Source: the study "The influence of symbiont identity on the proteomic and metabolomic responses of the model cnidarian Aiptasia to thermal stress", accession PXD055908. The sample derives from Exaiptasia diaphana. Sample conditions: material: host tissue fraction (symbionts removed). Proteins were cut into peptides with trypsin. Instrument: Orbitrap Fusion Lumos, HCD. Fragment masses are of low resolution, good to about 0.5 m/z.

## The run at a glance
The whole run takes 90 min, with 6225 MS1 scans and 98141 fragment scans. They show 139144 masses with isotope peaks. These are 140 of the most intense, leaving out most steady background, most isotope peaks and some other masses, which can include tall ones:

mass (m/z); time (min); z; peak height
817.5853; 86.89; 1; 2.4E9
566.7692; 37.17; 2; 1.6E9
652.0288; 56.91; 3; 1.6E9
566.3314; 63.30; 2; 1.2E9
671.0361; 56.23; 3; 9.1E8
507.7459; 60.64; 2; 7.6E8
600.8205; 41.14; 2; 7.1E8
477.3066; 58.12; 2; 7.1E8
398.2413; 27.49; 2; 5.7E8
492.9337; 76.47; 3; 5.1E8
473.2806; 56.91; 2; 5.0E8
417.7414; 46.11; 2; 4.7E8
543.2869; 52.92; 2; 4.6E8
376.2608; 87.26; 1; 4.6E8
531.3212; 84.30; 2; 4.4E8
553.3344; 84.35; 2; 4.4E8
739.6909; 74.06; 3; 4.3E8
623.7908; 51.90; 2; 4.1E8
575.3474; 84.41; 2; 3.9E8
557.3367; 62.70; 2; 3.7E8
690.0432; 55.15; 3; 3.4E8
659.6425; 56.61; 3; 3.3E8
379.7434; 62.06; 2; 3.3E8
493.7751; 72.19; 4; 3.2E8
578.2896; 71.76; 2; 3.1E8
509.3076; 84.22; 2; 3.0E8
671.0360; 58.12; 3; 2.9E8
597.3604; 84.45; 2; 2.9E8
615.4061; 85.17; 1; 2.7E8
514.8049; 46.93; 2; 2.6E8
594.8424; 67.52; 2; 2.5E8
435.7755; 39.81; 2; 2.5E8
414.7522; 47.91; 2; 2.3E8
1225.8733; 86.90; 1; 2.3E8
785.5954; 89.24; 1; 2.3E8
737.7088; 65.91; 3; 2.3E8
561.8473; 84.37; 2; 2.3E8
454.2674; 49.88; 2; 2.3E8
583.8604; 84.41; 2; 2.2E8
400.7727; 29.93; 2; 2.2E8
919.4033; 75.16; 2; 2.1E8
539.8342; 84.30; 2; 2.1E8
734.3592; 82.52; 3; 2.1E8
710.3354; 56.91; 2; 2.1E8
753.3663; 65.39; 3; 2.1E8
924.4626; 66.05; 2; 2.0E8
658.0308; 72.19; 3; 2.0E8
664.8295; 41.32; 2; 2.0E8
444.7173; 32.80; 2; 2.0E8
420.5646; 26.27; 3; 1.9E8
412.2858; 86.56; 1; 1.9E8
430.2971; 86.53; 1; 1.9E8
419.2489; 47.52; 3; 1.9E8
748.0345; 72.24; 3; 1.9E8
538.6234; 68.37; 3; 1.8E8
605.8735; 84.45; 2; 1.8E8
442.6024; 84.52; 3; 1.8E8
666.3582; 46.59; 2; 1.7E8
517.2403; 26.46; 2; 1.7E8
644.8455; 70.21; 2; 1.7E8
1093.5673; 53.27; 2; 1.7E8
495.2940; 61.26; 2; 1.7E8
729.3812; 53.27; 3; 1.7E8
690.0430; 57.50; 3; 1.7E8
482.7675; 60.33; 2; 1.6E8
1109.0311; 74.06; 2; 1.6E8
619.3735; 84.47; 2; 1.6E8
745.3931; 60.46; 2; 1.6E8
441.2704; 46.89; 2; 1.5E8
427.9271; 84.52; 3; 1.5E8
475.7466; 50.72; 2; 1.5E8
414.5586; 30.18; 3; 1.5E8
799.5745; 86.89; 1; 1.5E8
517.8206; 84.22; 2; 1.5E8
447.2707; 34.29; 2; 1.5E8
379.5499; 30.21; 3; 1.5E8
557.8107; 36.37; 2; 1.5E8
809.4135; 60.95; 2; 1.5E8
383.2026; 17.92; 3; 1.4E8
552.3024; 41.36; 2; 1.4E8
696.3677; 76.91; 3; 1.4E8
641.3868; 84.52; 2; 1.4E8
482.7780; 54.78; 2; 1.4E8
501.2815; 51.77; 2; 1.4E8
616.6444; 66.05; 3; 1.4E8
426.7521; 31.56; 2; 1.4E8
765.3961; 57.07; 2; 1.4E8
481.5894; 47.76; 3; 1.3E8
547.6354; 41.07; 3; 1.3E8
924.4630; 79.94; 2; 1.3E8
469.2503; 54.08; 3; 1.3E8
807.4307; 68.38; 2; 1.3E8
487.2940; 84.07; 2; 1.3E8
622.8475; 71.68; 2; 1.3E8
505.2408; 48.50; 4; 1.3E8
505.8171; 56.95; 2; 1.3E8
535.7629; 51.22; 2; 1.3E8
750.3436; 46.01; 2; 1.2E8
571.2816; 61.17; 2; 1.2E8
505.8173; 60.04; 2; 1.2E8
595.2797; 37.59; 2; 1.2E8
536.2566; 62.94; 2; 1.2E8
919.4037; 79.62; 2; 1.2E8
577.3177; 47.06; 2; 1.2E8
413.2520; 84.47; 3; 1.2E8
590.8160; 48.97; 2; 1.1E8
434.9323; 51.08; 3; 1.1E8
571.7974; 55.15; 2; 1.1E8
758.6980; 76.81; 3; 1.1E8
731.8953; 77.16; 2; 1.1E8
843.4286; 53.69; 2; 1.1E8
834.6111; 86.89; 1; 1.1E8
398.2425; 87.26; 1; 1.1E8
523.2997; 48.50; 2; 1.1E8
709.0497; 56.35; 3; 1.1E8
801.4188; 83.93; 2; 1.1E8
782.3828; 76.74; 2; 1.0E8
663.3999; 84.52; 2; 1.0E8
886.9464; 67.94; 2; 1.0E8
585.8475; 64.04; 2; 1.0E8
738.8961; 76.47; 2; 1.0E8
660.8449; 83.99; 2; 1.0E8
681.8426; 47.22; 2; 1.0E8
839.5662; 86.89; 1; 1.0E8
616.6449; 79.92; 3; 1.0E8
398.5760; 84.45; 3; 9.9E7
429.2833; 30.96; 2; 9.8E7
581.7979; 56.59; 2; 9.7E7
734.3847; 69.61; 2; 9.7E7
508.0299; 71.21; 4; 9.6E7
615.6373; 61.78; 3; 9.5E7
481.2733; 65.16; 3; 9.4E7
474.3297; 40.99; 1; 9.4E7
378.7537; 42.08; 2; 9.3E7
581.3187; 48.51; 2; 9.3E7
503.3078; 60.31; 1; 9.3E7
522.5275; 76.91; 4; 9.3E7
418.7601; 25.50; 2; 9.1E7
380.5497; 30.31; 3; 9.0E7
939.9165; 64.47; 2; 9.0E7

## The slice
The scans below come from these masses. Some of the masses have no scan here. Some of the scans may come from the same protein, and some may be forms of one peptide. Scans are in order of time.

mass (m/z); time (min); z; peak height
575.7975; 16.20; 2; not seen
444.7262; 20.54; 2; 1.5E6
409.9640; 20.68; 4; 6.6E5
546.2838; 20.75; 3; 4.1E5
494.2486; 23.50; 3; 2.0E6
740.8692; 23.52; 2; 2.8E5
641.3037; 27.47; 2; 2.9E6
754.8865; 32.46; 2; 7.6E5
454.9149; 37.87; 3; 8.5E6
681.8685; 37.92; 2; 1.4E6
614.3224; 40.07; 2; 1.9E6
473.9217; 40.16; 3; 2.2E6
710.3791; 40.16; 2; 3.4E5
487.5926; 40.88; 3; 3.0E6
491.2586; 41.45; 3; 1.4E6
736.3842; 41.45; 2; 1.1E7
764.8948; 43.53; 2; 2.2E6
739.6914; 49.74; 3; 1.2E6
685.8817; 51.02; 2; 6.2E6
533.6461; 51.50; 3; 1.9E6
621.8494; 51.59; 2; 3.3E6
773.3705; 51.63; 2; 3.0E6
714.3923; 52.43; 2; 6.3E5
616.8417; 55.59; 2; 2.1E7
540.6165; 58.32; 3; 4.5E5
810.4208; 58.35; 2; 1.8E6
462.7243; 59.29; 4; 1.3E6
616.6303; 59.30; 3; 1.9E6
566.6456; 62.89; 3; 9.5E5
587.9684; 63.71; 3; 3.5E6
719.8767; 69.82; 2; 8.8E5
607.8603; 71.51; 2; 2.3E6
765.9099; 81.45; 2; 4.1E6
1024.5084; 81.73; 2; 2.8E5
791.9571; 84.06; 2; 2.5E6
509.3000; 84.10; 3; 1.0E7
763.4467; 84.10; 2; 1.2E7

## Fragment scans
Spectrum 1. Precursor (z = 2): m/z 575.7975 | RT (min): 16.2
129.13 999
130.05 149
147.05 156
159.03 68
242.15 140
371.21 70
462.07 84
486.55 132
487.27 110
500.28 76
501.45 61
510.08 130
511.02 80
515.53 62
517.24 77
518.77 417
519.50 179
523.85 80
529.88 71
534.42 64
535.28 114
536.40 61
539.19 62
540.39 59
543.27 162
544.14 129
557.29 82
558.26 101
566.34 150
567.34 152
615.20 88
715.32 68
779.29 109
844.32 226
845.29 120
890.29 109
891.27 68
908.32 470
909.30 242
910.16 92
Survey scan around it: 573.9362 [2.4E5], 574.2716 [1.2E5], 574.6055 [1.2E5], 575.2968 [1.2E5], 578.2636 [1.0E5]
Identified fragments: 147.05 -> y1; 535.28 -> y4; 779.29 -> y6; 908.32 -> y7; 518.77 -> y8^2; 242.15 -> b2; 500.28 -> b4; 615.20 -> b5; 890.29 -> b7; 129.13 -> y1-H2O; 517.24 -> y4-H2O; 566.34 -> precursor-H2O^2; 909.30 -> y7 M+1
Top candidate: IKEEDM[Oxidation]QIK isolated at M+1 [99%]

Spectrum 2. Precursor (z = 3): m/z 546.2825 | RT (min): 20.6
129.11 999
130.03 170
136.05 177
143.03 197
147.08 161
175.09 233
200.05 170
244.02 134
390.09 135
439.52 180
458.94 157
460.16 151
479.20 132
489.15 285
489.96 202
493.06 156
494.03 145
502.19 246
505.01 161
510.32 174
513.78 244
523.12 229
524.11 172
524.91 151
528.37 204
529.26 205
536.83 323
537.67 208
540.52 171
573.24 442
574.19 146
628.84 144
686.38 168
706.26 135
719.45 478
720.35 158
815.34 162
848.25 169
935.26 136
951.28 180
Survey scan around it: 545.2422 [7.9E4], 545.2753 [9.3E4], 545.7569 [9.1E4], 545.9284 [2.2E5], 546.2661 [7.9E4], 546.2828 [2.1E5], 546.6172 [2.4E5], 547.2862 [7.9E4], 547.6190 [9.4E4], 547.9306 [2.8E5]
Identified fragments: 175.09 -> y1; 502.19 -> y4; 573.24 -> y5; 686.38 -> y6; 815.34 -> y7; 458.94 -> y8^2; 719.45 -> y12^2; 200.05 -> b2; 951.28 -> b8; 628.84 -> y11-H2O^2; 540.52 -> precursor-H2O^3; 136.05 -> imm(Y); 574.19 -> y5 M+1
Top candidate: AKYENDTEIAQAKR [99%]

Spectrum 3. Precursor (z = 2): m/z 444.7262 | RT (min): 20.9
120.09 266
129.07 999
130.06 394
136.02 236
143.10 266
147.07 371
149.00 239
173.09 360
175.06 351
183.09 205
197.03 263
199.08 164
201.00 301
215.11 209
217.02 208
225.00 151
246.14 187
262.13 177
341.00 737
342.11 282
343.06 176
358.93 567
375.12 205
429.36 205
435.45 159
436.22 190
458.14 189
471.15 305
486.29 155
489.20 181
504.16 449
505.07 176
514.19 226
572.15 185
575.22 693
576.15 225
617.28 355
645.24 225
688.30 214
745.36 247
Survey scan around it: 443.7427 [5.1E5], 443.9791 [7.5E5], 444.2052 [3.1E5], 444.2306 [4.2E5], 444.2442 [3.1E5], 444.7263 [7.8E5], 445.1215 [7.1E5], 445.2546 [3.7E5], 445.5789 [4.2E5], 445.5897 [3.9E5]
Identified fragments: 175.06 -> y1; 246.14 -> y2; 375.12 -> y3; 504.16 -> y4; 575.22 -> y5; 688.30 -> y6; 201.00 -> b2; 514.19 -> b5; 183.09 -> b2-H2O; 173.09 -> a2; 505.07 -> y4 M+1; 576.15 -> y5 M+1
Top candidate: EALAEEAR [99%]

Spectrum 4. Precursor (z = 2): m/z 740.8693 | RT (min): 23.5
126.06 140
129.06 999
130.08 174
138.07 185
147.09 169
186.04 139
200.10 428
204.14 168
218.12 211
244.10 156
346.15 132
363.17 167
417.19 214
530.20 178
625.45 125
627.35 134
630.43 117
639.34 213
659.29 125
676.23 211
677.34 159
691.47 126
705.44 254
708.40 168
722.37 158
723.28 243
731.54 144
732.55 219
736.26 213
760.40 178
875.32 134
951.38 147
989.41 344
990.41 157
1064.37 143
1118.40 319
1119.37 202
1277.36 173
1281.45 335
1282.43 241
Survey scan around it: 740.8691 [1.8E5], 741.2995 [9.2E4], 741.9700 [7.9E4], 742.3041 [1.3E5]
Relative to scan 2, the neutral mass is about 156.10 Da lighter. Shared peaks include that scan's b2 and b8. Shifted by that mass: scan 2's y5 to 417.19 (y4 here), y6 to 530.20 (y5 here), y7 to 659.29 (y6 here).
Identified fragments: 147.09 -> y1; 218.12 -> y2; 417.19 -> y4; 530.20 -> y5; 659.29 -> y6; 760.40 -> y7; 875.32 -> y8; 989.41 -> y9; 1118.40 -> y10; 1281.45 -> y11; 705.44 -> y12^2; 200.10 -> b2; 363.17 -> b3; 951.38 -> b8; 1064.37 -> b9; 129.06 -> y1-H2O; 346.15 -> y3 or b3-NH3; 990.41 -> y9 M+1; 1119.37 -> y10 M+1; 1282.43 -> y11 M+1
Top candidate: AKYENDTEIAQAK [99%]

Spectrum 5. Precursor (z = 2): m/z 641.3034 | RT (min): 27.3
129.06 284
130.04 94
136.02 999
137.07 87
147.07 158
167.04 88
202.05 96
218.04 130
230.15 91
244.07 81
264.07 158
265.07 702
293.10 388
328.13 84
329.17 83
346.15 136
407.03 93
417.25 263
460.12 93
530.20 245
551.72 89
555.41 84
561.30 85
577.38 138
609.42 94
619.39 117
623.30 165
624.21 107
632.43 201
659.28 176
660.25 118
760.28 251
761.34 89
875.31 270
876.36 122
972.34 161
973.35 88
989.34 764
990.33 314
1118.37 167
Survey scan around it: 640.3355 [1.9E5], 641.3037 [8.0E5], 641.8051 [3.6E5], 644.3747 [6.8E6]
Compared with scan 4, this peptide measures about 199.13 Da lighter. Shared peaks include that scan's y1, y2, y4, y5, y6, y7, y8 and y9.
Identified fragments: 147.07 -> y1; 218.04 -> y2; 346.15 -> y3; 417.25 -> y4; 530.20 -> y5; 659.28 -> y6; 760.28 -> y7; 875.31 -> y8; 989.34 -> y9; 293.10 -> b2; 407.03 -> b3; 129.06 -> y1-H2O; 328.13 -> y3-H2O; 972.34 -> y9-NH3; 265.07 -> a2; 1118.37 -> y10 or b10-NH3; 632.43 -> precursor-H2O^2; 761.34 -> y7 M+1; 876.36 -> y8 M+1; 973.35 -> y9-NH3 M+1; 990.33 -> y9 M+1
Top candidate: YENDTEIAQAK [99%]

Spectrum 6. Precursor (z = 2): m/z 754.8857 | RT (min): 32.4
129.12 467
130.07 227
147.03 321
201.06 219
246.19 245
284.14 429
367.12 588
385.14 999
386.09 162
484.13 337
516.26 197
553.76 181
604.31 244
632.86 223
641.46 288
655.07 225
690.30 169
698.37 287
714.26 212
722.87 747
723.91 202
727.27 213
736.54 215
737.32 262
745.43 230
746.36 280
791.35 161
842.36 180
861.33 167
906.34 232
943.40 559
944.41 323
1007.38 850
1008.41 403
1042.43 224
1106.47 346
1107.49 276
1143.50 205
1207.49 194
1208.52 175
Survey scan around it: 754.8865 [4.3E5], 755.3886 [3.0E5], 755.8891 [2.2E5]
Identified fragments: 147.03 -> y1; 246.19 -> y2; 516.26 -> y5; 791.35 -> y7; 906.34 -> y8; 1007.38 -> y9; 1106.47 -> y10; 553.76 -> y10^2; 1207.49 -> y11; 604.31 -> y11^2; 655.07 -> y12^2; 698.37 -> y13^2; 201.06 -> b2; 129.12 -> y1-H2O; 284.14 -> b3-H2O; 385.14 -> b4-H2O; 484.13 -> b5-H2O; 386.09 -> b4-H2O M+1; 1008.41 -> y9 M+1; 1107.49 -> y10 M+1; 1208.52 -> y11 M+1
Top candidate: [Acetyl]-ASTTVTDM[Oxidation]KGNVVK [99%]

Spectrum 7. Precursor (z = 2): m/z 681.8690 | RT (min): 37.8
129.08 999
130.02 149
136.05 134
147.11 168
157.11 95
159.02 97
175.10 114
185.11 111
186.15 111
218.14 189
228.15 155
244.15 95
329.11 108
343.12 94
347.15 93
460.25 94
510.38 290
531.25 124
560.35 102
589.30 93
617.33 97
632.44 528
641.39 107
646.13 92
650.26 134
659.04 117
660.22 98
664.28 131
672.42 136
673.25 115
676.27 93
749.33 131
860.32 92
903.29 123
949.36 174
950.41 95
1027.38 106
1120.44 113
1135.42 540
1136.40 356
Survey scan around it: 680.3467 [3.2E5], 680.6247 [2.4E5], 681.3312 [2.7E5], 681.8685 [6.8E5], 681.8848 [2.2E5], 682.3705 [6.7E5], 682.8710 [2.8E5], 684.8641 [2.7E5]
Identified fragments: 147.11 -> y1; 218.14 -> y2; 347.15 -> y3; 460.25 -> y4; 531.25 -> y5; 749.33 -> y7; 949.36 -> y9; 1135.42 -> y11; 632.44 -> y12^2; 228.15 -> b2; 343.12 -> b7^2; 903.29 -> b9; 129.08 -> y1-H2O; 329.11 -> y3-H2O; 860.32 -> y8-H2O; 950.41 -> y9 M+1; 1136.40 -> y11 M+1
Top candidate: VKGEAEAFAIEAK [99%]

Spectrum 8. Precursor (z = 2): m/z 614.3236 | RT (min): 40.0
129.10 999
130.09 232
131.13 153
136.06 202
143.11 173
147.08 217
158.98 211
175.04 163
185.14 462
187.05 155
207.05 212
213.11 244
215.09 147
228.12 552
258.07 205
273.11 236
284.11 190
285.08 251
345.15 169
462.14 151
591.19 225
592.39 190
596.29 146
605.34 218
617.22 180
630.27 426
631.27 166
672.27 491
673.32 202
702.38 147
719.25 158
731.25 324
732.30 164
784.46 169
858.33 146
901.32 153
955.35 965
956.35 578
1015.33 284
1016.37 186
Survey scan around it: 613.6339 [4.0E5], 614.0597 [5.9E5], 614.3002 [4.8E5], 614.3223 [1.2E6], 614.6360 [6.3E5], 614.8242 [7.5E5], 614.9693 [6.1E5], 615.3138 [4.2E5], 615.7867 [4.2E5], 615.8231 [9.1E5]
Identified fragments: none
Top candidate: no confident match

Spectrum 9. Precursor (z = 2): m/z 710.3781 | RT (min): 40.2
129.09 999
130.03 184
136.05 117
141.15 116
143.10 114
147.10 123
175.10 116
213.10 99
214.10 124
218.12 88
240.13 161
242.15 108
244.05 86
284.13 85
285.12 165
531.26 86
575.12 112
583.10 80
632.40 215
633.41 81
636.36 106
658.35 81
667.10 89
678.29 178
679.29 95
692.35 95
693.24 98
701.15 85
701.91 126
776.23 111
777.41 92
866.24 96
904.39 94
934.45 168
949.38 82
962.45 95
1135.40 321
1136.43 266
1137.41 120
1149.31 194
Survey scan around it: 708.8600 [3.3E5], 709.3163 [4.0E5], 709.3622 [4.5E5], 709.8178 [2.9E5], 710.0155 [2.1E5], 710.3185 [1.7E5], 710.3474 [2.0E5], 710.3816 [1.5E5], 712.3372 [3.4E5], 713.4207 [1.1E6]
Relative to scan 7, this peptide measures about 57.02 Da heavier. Recurring here: that scan's y1, y2, y5, y9, y11 and y12^2. Moved by the same mass: that scan's b2 to 285.12.
Identified fragments: 147.10 -> y1; 218.12 -> y2; 531.26 -> y5; 678.29 -> y6; 949.38 -> y9; 1135.40 -> y11; 632.40 -> y12^2; 285.12 -> b2; 129.09 -> a1; 701.15 -> precursor-H2O^2; 679.29 -> y6 M+1; 1136.43 -> y11 M+1
Top candidate: [Carbamidomethyl]-VKGEAEAFAIEAK [85%]

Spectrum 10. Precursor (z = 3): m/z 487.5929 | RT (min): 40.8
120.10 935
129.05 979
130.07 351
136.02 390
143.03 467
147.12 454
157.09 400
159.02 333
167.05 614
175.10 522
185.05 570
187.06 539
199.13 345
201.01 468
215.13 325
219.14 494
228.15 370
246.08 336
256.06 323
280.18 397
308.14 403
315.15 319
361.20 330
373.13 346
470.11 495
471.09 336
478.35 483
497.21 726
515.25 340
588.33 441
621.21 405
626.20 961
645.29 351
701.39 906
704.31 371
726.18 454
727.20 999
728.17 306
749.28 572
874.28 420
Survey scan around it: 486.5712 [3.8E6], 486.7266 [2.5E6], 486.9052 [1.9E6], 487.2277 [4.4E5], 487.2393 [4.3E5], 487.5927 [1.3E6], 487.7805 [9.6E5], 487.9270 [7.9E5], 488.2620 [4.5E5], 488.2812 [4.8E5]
Identified fragments: 175.10 -> y1; 497.21 -> y4; 626.20 -> y5; 308.14 -> b2; 621.21 -> b5; 157.09 -> y1-H2O; 167.05 -> a1; 280.18 -> a2
Top candidate: H[Carbamidomethyl]IALETLEGHQR [50%]; else [Carbamidomethyl]-HIALETLEGHQR [5%]
The site of the modification is ambiguous.

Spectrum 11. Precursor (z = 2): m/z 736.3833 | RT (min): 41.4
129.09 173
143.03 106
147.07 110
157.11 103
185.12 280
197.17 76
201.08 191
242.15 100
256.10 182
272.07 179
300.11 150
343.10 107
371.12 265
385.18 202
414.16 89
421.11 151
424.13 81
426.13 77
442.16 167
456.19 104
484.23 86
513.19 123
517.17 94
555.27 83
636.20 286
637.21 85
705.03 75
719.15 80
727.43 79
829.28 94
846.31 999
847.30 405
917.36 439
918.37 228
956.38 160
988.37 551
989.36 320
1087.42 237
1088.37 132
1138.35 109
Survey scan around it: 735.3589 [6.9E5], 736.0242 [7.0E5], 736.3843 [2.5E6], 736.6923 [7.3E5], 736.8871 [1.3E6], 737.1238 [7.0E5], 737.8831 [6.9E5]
Identified fragments: 147.07 -> y1; 421.11 -> y3; 636.20 -> y5; 846.31 -> y7; 424.13 -> y7^2; 917.36 -> y8; 988.37 -> y9; 1087.42 -> y10; 185.12 -> b2; 256.10 -> b3; 385.18 -> b4; 484.23 -> b5; 555.27 -> b6; 129.09 -> y1-H2O; 829.28 -> y7-NH3; 157.11 -> a2; 456.19 -> a5; 727.43 -> precursor-H2O^2; 637.21 -> y5 M+1; 847.30 -> y7 M+1; 918.37 -> y8 M+1; 989.36 -> y9 M+1; 1088.37 -> y10 M+1
Top candidate: IAAEVAAPISQC[Carbamidomethyl]NK [99%]

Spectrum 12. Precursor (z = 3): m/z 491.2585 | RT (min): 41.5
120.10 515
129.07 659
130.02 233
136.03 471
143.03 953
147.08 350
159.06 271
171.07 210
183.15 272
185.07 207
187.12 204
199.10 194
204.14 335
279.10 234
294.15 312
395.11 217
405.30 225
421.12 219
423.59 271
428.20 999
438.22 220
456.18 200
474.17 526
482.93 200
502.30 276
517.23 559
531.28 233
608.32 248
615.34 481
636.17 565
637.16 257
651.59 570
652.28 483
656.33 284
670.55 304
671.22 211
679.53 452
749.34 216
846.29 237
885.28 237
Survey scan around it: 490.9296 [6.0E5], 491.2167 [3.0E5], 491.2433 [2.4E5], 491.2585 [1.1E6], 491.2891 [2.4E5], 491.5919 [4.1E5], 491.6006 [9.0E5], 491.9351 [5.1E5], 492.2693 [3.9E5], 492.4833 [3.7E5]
Same neutral mass as scan 11, in a different charge state and at about the same time. The peaks in common include that scan's b2, y1, y3, y5 and y7.
Identified fragments: 147.08 -> y1; 421.12 -> y3; 636.17 -> y5; 749.34 -> y6; 846.29 -> y7; 423.59 -> y7^2; 679.53 -> y13^2; 185.07 -> b2; 129.07 -> y1-H2O; 531.28 -> y4-H2O; 517.23 -> b11-H2O^2; 456.18 -> a5; 637.16 -> y5 M+1
Top candidate: IAAEVAAPISQC[Carbamidomethyl]NK [99%]

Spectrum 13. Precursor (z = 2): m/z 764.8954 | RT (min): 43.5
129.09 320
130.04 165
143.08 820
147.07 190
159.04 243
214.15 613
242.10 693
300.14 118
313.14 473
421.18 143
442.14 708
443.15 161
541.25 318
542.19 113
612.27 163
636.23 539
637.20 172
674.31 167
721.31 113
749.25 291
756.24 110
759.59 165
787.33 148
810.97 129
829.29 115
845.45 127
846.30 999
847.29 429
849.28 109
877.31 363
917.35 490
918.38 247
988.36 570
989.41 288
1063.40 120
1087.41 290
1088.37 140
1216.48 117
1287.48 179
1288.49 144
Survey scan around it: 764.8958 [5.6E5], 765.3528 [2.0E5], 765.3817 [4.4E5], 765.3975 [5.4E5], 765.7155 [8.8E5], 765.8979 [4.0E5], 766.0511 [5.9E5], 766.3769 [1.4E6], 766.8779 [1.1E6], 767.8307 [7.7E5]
Against scan 12, the neutral mass is about 57.02 Da heavier. Recurring here: that scan's y1, y3, y5, y6 and y7. Moved by the same mass: that scan's b2 to 242.10.
Identified fragments: 147.07 -> y1; 421.18 -> y3; 636.23 -> y5; 749.25 -> y6; 846.30 -> y7; 917.35 -> y8; 988.36 -> y9; 1087.41 -> y10; 1216.48 -> y11; 1287.48 -> y12; 242.10 -> b2; 313.14 -> b3; 442.14 -> b4; 541.25 -> b5; 612.27 -> b6; 129.09 -> y1-H2O; 829.29 -> y7-NH3; 143.08 -> a1; 214.15 -> a2; 443.15 -> b4 M+1; 542.19 -> b5 M+1; 637.20 -> y5 M+1; 847.29 -> y7 M+1; 918.38 -> y8 M+1; 989.41 -> y9 M+1; 1088.37 -> y10 M+1; 1288.49 -> y12 M+1
Top candidate: [Carbamidomethyl]-IAAEVAAPISQC[Carbamidomethyl]NK [70%]

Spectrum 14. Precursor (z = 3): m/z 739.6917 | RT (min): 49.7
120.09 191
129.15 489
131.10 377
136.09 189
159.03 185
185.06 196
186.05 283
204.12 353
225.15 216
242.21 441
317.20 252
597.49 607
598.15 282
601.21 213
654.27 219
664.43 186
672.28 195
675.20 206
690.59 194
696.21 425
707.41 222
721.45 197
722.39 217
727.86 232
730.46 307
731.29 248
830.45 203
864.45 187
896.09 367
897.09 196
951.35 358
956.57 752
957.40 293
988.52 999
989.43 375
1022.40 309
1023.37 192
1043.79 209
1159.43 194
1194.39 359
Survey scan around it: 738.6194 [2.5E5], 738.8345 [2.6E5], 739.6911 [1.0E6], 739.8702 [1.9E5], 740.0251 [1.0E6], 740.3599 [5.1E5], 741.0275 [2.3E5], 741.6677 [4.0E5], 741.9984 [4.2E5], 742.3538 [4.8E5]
Identified fragments: 204.12 -> y2; 317.20 -> y3; 159.03 -> y3^2; 951.35 -> y8; 1022.40 -> y9; 1159.43 -> y10; 896.09 -> y15^2; 988.52 -> y17^2; 242.21 -> b2; 598.15 -> b10^2; 129.15 -> y1-H2O; 186.05 -> y2-H2O; 225.15 -> b2-NH3; 120.09 -> imm(F); 1023.37 -> y9 M+1
Top candidate: IQGQNQEM[Oxidation]LHAAC[Carbamidomethyl]QQFLGK [90%]

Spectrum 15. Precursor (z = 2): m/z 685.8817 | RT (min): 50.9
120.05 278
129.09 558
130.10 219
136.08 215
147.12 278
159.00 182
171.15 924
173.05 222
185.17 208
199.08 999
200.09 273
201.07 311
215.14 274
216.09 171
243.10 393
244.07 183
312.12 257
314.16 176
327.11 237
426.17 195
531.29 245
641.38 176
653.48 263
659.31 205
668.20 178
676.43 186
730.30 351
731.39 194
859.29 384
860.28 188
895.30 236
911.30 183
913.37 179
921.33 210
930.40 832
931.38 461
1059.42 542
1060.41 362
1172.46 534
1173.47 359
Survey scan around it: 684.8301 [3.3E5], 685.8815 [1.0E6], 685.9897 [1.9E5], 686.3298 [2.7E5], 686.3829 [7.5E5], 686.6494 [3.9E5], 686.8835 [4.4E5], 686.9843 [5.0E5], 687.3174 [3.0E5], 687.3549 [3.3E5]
Identified fragments: 147.12 -> y1; 531.29 -> y5; 659.31 -> y6; 730.30 -> y7; 859.29 -> y8; 930.40 -> y9; 1059.42 -> y10; 1172.46 -> y11; 199.08 -> b2; 312.12 -> b3; 641.38 -> b6; 911.30 -> b9; 129.09 -> y1-H2O; 243.10 -> y2-NH3; 314.16 -> y3-NH3; 913.37 -> y9-NH3; 171.15 -> a2; 731.39 -> y7 M+1; 860.28 -> y8 M+1; 931.38 -> y9 M+1; 1060.41 -> y10 M+1; 1173.47 -> y11 M+1
Top candidate: VVLEAEAQAEAIK [99%]

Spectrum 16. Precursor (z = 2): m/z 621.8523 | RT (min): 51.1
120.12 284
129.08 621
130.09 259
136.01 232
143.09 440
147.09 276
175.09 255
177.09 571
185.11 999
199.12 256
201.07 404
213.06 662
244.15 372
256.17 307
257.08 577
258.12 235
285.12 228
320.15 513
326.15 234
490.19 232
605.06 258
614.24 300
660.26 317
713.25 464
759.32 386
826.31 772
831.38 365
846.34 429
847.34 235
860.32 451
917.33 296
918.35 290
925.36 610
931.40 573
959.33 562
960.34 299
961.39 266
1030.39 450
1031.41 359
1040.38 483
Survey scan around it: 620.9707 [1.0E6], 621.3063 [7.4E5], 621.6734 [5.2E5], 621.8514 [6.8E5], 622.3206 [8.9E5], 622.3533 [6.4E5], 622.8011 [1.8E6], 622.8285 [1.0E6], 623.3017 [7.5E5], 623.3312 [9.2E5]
Identified fragments: 147.09 -> y1; 244.15 -> y2; 759.32 -> y7; 846.34 -> y8; 917.33 -> y9; 1030.39 -> y10; 213.06 -> b2; 326.15 -> b3; 129.08 -> y1-H2O; 185.11 -> a2; 847.34 -> y8 M+1; 1031.41 -> y10 M+1
Top candidate: VILASSVDDVPK [99%]

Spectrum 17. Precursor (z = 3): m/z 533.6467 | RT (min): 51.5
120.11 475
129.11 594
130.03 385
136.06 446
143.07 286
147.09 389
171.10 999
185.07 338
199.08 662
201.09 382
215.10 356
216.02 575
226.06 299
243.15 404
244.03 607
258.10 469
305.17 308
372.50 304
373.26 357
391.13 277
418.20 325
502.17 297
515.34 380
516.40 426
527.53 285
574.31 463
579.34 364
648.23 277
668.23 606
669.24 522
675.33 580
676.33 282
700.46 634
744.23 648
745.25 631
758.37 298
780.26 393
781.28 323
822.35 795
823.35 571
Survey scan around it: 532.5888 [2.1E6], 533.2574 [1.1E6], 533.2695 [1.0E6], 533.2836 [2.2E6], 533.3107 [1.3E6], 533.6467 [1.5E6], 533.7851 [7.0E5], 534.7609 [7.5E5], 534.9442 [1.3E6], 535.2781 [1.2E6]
Identified fragments: 147.09 -> y1; 758.37 -> y7; 579.34 -> y11^2; 700.46 -> y13^2; 199.08 -> b2; 129.11 -> y1-H2O; 171.10 -> a2; 527.53 -> precursor-H2O^3
Top candidate: VVLEAEAQAEAIKVK isolated at M+1 [75%]

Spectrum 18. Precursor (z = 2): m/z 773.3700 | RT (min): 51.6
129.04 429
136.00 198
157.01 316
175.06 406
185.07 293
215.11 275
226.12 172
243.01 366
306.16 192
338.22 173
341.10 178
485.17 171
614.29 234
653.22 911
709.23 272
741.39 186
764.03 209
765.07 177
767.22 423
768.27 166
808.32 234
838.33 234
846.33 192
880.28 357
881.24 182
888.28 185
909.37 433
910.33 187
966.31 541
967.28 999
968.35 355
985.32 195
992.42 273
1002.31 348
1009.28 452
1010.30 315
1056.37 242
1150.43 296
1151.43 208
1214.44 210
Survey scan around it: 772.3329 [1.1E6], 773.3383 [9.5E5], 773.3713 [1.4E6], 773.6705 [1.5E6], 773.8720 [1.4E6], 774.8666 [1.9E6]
Identified fragments: 175.06 -> y1; 338.22 -> y2; 709.23 -> y5; 808.32 -> y6; 909.37 -> y7; 1056.37 -> y8; 1214.44 -> y10; 185.07 -> b2; 966.31 -> b9; 157.01 -> a2 or y1-H2O; 764.03 -> precursor-H2O^2; 136.00 -> imm(Y); 910.33 -> y7 M+1
Top candidate: AIM[Oxidation]GTM[Oxidation]TVEEIYR [99%]

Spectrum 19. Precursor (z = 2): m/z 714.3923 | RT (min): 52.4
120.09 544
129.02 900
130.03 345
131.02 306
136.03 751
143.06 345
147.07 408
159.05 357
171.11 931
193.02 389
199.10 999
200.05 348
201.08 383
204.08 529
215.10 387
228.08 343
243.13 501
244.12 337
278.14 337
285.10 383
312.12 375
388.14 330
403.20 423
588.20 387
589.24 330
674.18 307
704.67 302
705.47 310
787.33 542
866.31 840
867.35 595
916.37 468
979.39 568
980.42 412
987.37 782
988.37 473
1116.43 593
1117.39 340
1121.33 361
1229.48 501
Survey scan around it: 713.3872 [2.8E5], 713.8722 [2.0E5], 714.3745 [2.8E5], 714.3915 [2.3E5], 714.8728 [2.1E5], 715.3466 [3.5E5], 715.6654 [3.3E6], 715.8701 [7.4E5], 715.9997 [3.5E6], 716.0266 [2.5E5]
Identified fragments: 147.07 -> y1; 588.20 -> y5; 787.33 -> y7; 916.37 -> y8; 987.37 -> y9; 1116.43 -> y10; 1229.48 -> y11; 199.10 -> b2; 312.12 -> b3; 129.02 -> y1-H2O; 171.11 -> a2; 705.47 -> precursor-H2O^2; 988.37 -> y9 M+1; 1117.39 -> y10 M+1
Top candidate: VVLEAEAQAE[Carbamidomethyl]AIK [45%]

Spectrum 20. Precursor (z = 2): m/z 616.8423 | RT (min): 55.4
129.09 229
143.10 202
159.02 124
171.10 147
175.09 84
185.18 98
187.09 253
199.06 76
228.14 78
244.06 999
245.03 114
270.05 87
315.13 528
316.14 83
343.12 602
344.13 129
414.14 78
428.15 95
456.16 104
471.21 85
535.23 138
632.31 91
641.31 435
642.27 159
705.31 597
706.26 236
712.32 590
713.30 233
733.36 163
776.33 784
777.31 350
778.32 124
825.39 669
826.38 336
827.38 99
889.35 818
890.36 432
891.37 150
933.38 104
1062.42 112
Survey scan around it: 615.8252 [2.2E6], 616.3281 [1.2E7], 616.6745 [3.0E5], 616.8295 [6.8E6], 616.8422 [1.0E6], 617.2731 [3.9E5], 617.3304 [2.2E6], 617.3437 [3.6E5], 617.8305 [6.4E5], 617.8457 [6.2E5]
Identified fragments: 632.31 -> y6; 733.36 -> y7; 933.38 -> y9; 1062.42 -> y10; 171.10 -> b2; 129.09 -> y1-H2O; 143.10 -> a2
Top candidate: AVESLTGIDISK [90%]

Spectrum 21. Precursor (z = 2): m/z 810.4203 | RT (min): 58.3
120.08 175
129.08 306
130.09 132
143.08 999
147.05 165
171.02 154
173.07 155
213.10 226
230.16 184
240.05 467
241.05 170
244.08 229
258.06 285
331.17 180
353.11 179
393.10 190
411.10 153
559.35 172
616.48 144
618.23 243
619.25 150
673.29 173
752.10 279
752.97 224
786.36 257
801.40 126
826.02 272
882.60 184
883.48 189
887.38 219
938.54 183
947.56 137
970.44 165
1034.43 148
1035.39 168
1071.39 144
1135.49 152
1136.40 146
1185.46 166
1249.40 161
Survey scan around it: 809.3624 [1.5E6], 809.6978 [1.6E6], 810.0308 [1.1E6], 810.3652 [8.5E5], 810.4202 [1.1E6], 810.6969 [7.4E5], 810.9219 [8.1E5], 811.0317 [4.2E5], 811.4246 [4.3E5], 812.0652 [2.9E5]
Identified fragments: 147.05 -> y1; 244.08 -> y2; 331.17 -> y3; 673.29 -> y6; 786.36 -> y7; 887.38 -> y8; 1034.43 -> y9; 1135.49 -> y10; 1249.40 -> y11; 171.02 -> b1; 258.06 -> b2; 947.56 -> b8; 129.08 -> y1-H2O; 240.05 -> b2-H2O; 353.11 -> b3-H2O; 143.08 -> a1; 230.16 -> a2; 559.35 -> y5 or y10-H2O^2; 801.40 -> precursor-H2O^2
Top candidate: [Carbamidomethyl]-ISLNTM[Oxidation]TLNVESPK [85%]

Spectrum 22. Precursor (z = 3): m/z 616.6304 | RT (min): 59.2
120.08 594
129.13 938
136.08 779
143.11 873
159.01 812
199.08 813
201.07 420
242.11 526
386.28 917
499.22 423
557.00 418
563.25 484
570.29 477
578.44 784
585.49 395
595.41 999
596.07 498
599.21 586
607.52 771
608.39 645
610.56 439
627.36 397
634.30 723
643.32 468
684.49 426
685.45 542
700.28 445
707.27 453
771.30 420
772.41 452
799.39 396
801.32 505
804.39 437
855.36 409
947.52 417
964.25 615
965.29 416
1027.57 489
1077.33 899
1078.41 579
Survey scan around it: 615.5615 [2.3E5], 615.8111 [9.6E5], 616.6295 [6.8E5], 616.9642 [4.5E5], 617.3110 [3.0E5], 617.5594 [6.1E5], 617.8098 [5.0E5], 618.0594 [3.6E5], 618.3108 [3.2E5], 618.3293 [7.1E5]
Identified fragments: 563.25 -> y5; 634.30 -> y6; 771.30 -> y7; 386.28 -> y7^2; 578.44 -> y15^3; 801.32 -> b7; 643.32 -> b11^2; 700.28 -> b12^2; 201.07 -> a2; 610.56 -> precursor-H2O^3; 136.08 -> imm(Y)
Top candidate: DIRDDEGYLHALGM[Oxidation]AR [90%]

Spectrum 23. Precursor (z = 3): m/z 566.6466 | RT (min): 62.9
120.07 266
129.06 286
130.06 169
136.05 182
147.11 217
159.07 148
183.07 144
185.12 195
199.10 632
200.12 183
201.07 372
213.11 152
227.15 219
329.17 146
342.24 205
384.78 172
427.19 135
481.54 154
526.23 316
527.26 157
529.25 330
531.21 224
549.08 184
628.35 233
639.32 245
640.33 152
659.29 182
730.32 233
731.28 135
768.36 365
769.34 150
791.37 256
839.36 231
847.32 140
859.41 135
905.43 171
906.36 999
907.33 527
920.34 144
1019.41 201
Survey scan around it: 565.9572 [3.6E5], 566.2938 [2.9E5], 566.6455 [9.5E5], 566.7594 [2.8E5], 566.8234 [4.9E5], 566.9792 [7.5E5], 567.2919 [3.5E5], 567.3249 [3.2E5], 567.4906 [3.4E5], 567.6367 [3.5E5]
Identified fragments: none
Top candidate: unknown

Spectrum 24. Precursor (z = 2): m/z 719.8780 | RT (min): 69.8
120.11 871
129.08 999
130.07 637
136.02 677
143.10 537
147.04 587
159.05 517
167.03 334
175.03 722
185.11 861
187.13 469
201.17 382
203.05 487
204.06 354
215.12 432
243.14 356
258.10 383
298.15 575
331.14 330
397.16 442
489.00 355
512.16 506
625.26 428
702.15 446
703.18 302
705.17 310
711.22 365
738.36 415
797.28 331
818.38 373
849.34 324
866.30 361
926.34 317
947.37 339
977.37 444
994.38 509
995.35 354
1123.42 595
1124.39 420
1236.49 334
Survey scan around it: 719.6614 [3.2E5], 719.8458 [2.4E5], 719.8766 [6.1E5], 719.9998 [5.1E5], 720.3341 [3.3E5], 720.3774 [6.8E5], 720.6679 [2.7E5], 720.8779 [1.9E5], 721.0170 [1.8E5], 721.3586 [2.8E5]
Identified fragments: 147.04 -> y1; 397.16 -> y3; 512.16 -> y4; 625.26 -> y5; 738.36 -> y6; 866.30 -> y7; 994.38 -> y8; 1123.42 -> y9; 1236.49 -> y10; 203.05 -> b2; 129.08 -> y1-H2O; 185.11 -> b2-H2O; 298.15 -> b3-H2O; 175.03 -> a2; 136.02 -> imm(Y); 995.35 -> y8 M+1; 1124.39 -> y9 M+1
Top candidate: TTLEQQLLDSYK [99%]

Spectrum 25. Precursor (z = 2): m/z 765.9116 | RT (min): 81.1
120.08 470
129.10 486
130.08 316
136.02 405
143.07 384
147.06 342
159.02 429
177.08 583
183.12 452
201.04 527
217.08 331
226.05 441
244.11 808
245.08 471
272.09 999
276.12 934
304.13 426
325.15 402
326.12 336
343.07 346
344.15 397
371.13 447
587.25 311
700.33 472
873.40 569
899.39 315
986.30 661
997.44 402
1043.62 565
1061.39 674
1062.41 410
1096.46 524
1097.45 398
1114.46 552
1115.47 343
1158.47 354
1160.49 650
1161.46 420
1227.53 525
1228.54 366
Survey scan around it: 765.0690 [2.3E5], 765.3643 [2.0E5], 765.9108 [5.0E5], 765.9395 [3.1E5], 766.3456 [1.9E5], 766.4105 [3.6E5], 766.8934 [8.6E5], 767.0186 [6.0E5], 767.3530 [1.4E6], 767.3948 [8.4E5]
Identified fragments: 147.06 -> y1; 587.25 -> y5; 700.33 -> y6; 1061.39 -> y9; 1160.49 -> y10; 201.04 -> b2; 272.09 -> b3; 371.13 -> b4; 129.10 -> y1-H2O; 183.12 -> b2-H2O; 244.11 -> y2 or a3; 1062.41 -> y9 M+1; 1161.46 -> y10 M+1
Top candidate: EAAVVDM[Oxidation]VLETLPK [99%]

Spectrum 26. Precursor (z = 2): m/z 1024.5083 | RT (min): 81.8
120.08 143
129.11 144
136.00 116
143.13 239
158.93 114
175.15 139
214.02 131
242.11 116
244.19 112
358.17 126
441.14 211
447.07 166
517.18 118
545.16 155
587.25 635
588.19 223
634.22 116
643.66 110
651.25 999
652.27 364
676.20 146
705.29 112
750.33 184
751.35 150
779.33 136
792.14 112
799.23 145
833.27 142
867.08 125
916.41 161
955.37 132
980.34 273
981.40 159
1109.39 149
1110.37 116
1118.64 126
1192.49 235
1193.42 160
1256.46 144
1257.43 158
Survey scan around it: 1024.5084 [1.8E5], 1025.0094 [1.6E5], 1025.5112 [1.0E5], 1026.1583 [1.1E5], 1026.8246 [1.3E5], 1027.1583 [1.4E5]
Identified fragments: 441.14 -> y3; 651.25 -> y5; 750.33 -> y6; 980.34 -> y8; 1109.39 -> y9; 1256.46 -> y10; 792.14 -> b8; 634.22 -> y5-NH3; 676.20 -> b7-NH3; 244.19 -> a3; 120.08 -> imm(F); 136.00 -> imm(Y); 652.27 -> y5 M+1; 981.40 -> y8 M+1; 1110.37 -> y9 M+1
Top candidate: LSAGNSYVFETEVPLM[Oxidation]FK [90%]

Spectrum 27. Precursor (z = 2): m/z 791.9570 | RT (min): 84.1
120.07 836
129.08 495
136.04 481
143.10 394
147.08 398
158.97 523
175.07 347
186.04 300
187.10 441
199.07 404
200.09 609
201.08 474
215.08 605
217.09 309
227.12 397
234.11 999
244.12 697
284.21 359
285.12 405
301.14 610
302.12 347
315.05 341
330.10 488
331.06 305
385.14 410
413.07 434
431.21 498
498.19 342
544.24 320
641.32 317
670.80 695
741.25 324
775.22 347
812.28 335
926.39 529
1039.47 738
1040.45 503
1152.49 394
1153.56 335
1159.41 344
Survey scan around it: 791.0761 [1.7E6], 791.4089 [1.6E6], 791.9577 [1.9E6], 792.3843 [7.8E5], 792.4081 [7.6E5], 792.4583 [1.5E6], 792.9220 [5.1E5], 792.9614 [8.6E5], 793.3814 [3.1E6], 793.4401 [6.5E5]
Identified fragments: 147.08 -> y1; 244.12 -> y2; 641.32 -> y6; 926.39 -> y8; 1039.47 -> y9; 1152.49 -> y10; 215.08 -> b2; 431.21 -> b4; 544.24 -> b5; 129.08 -> y1-H2O; 187.10 -> a2; 1040.45 -> y9 M+1; 1153.56 -> y10 M+1
Top candidate: ITSEILD[Carbamidomethyl]IVANLPK [75%]

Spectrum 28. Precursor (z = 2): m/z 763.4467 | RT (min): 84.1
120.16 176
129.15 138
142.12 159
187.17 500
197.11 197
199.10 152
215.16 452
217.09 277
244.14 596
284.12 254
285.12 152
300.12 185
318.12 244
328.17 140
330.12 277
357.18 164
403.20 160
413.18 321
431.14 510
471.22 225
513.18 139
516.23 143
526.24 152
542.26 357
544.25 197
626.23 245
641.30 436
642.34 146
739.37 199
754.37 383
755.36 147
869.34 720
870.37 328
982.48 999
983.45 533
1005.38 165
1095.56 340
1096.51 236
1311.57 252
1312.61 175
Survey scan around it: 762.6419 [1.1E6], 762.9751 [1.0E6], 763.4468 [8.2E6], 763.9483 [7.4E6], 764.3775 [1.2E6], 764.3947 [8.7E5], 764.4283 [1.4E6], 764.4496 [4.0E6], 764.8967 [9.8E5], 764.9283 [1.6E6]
Identified fragments: 244.14 -> y2; 357.18 -> y3; 471.22 -> y4; 542.26 -> y5; 641.30 -> y6; 869.34 -> y8; 982.48 -> y9; 1095.56 -> y10; 1311.57 -> y12; 215.16 -> b2; 431.14 -> b4; 544.25 -> b5; 197.11 -> b2-H2O; 284.12 -> b3-H2O; 413.18 -> b4-H2O; 526.24 -> b5-H2O; 187.17 -> a2; 403.20 -> a4; 516.23 -> a5; 642.34 -> y6 M+1; 870.37 -> y8 M+1; 983.45 -> y9 M+1; 1096.51 -> y10 M+1; 1312.61 -> y12 M+1
Top candidate: ITSEILDIVANLPK [99%]

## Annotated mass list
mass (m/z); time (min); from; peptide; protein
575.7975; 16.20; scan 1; IKEEDM[Oxidation]QIK isolated at M+1; Band 7 domain-containing protein (A0A913XN71)
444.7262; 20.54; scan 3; EALAEEAR; Band 7 domain-containing protein (A0A913XN71)
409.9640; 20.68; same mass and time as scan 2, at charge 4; AKYENDTEIAQAKR; Band 7 domain-containing protein (A0A913XN71)
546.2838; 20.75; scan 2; AKYENDTEIAQAKR; Band 7 domain-containing protein (A0A913XN71)
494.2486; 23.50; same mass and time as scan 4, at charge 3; AKYENDTEIAQAK; Band 7 domain-containing protein (A0A913XN71)
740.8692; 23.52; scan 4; AKYENDTEIAQAK; Band 7 domain-containing protein (A0A913XN71)
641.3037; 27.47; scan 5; YENDTEIAQAK; Band 7 domain-containing protein (A0A913XN71)
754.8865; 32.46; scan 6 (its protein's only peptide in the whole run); [Acetyl]-ASTTVTDM[Oxidation]KGNVVK; PCI domain-containing protein (A0A913Y9K8) (rests on one peptide)
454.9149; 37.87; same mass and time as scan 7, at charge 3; VKGEAEAFAIEAK; Band 7 domain-containing protein (A0A913XN71)
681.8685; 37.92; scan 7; VKGEAEAFAIEAK; Band 7 domain-containing protein (A0A913XN71)
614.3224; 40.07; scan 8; no label; -
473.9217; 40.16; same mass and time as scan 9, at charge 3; [Carbamidomethyl]-VKGEAEAFAIEAK; Band 7 domain-containing protein (A0A913XN71)
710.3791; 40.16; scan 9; [Carbamidomethyl]-VKGEAEAFAIEAK; Band 7 domain-containing protein (A0A913XN71)
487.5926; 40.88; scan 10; H[Carbamidomethyl]IALETLEGHQR (uncertain); Band 7 domain-containing protein (A0A913XN71), if the peptide is right
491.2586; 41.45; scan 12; IAAEVAAPISQC[Carbamidomethyl]NK; Band 7 domain-containing protein (A0A913XN71)
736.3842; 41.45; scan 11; IAAEVAAPISQC[Carbamidomethyl]NK; Band 7 domain-containing protein (A0A913XN71)
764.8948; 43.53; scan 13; [Carbamidomethyl]-IAAEVAAPISQC[Carbamidomethyl]NK (uncertain); Band 7 domain-containing protein (A0A913XN71), if the peptide is right
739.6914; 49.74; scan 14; IQGQNQEM[Oxidation]LHAAC[Carbamidomethyl]QQFLGK; Band 7 domain-containing protein (A0A913XN71)
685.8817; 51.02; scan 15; VVLEAEAQAEAIK; Band 7 domain-containing protein (A0A913XN71)
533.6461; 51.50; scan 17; VVLEAEAQAEAIKVK isolated at M+1 (uncertain); Band 7 domain-containing protein (A0A913XN71), if the peptide is right
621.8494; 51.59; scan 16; VILASSVDDVPK; 3-hydroxyisobutyrate dehydrogenase (A0A913Y1M8)
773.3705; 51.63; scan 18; AIM[Oxidation]GTM[Oxidation]TVEEIYR; Band 7 domain-containing protein (A0A913XN71)
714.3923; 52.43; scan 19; VVLEAEAQAE[Carbamidomethyl]AIK (only a guess); Band 7 domain-containing protein (A0A913XN71), if the peptide is right
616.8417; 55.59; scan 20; AVESLTGIDISK; Band 7 domain-containing protein (A0A913XN71)
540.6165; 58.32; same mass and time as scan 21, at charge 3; [Carbamidomethyl]-ISLNTM[Oxidation]TLNVESPK; Band 7 domain-containing protein (A0A913XN71)
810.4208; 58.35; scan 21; [Carbamidomethyl]-ISLNTM[Oxidation]TLNVESPK; Band 7 domain-containing protein (A0A913XN71)
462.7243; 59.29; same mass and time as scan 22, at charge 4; DIRDDEGYLHALGM[Oxidation]AR; Band 7 domain-containing protein (A0A913XN71)
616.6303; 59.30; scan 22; DIRDDEGYLHALGM[Oxidation]AR; Band 7 domain-containing protein (A0A913XN71)
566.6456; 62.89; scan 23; no label; -
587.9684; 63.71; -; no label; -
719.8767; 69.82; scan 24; TTLEQQLLDSYK; FERM domain-containing protein 8 (A0A913WUF5)
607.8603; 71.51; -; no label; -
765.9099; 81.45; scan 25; EAAVVDM[Oxidation]VLETLPK; Band 7 domain-containing protein (A0A913XN71)
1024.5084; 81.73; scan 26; LSAGNSYVFETEVPLM[Oxidation]FK; 3-hydroxyisobutyrate dehydrogenase (A0A913Y1M8)
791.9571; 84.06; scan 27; ITSEILD[Carbamidomethyl]IVANLPK (uncertain); Band 7 domain-containing protein (A0A913XN71), if the peptide is right
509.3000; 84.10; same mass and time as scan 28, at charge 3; ITSEILDIVANLPK; Band 7 domain-containing protein (A0A913XN71)
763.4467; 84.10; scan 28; ITSEILDIVANLPK; Band 7 domain-containing protein (A0A913XN71)

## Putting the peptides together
- Scans 1, 2, 3, 4, 5, 7, 9, 11, 12, 14, 15, 18, 20, 21, 22, 25 and 28: 15 peptides of Band 7 domain-containing protein (A0A913XN71). These scans cover residues 43-56, 75-93, 112-124, 155-170, 193-200, 203-216, 251-259, 307-332, 352-379 and 395-420 of its 428 residues. Scans 10, 13, 17, 19 and 27 may belong here too.
- Scans 16 and 26: 2 peptides of 3-hydroxyisobutyrate dehydrogenase (A0A913Y1M8). These scans cover residues 71-82 and 233-250 of its 354 residues.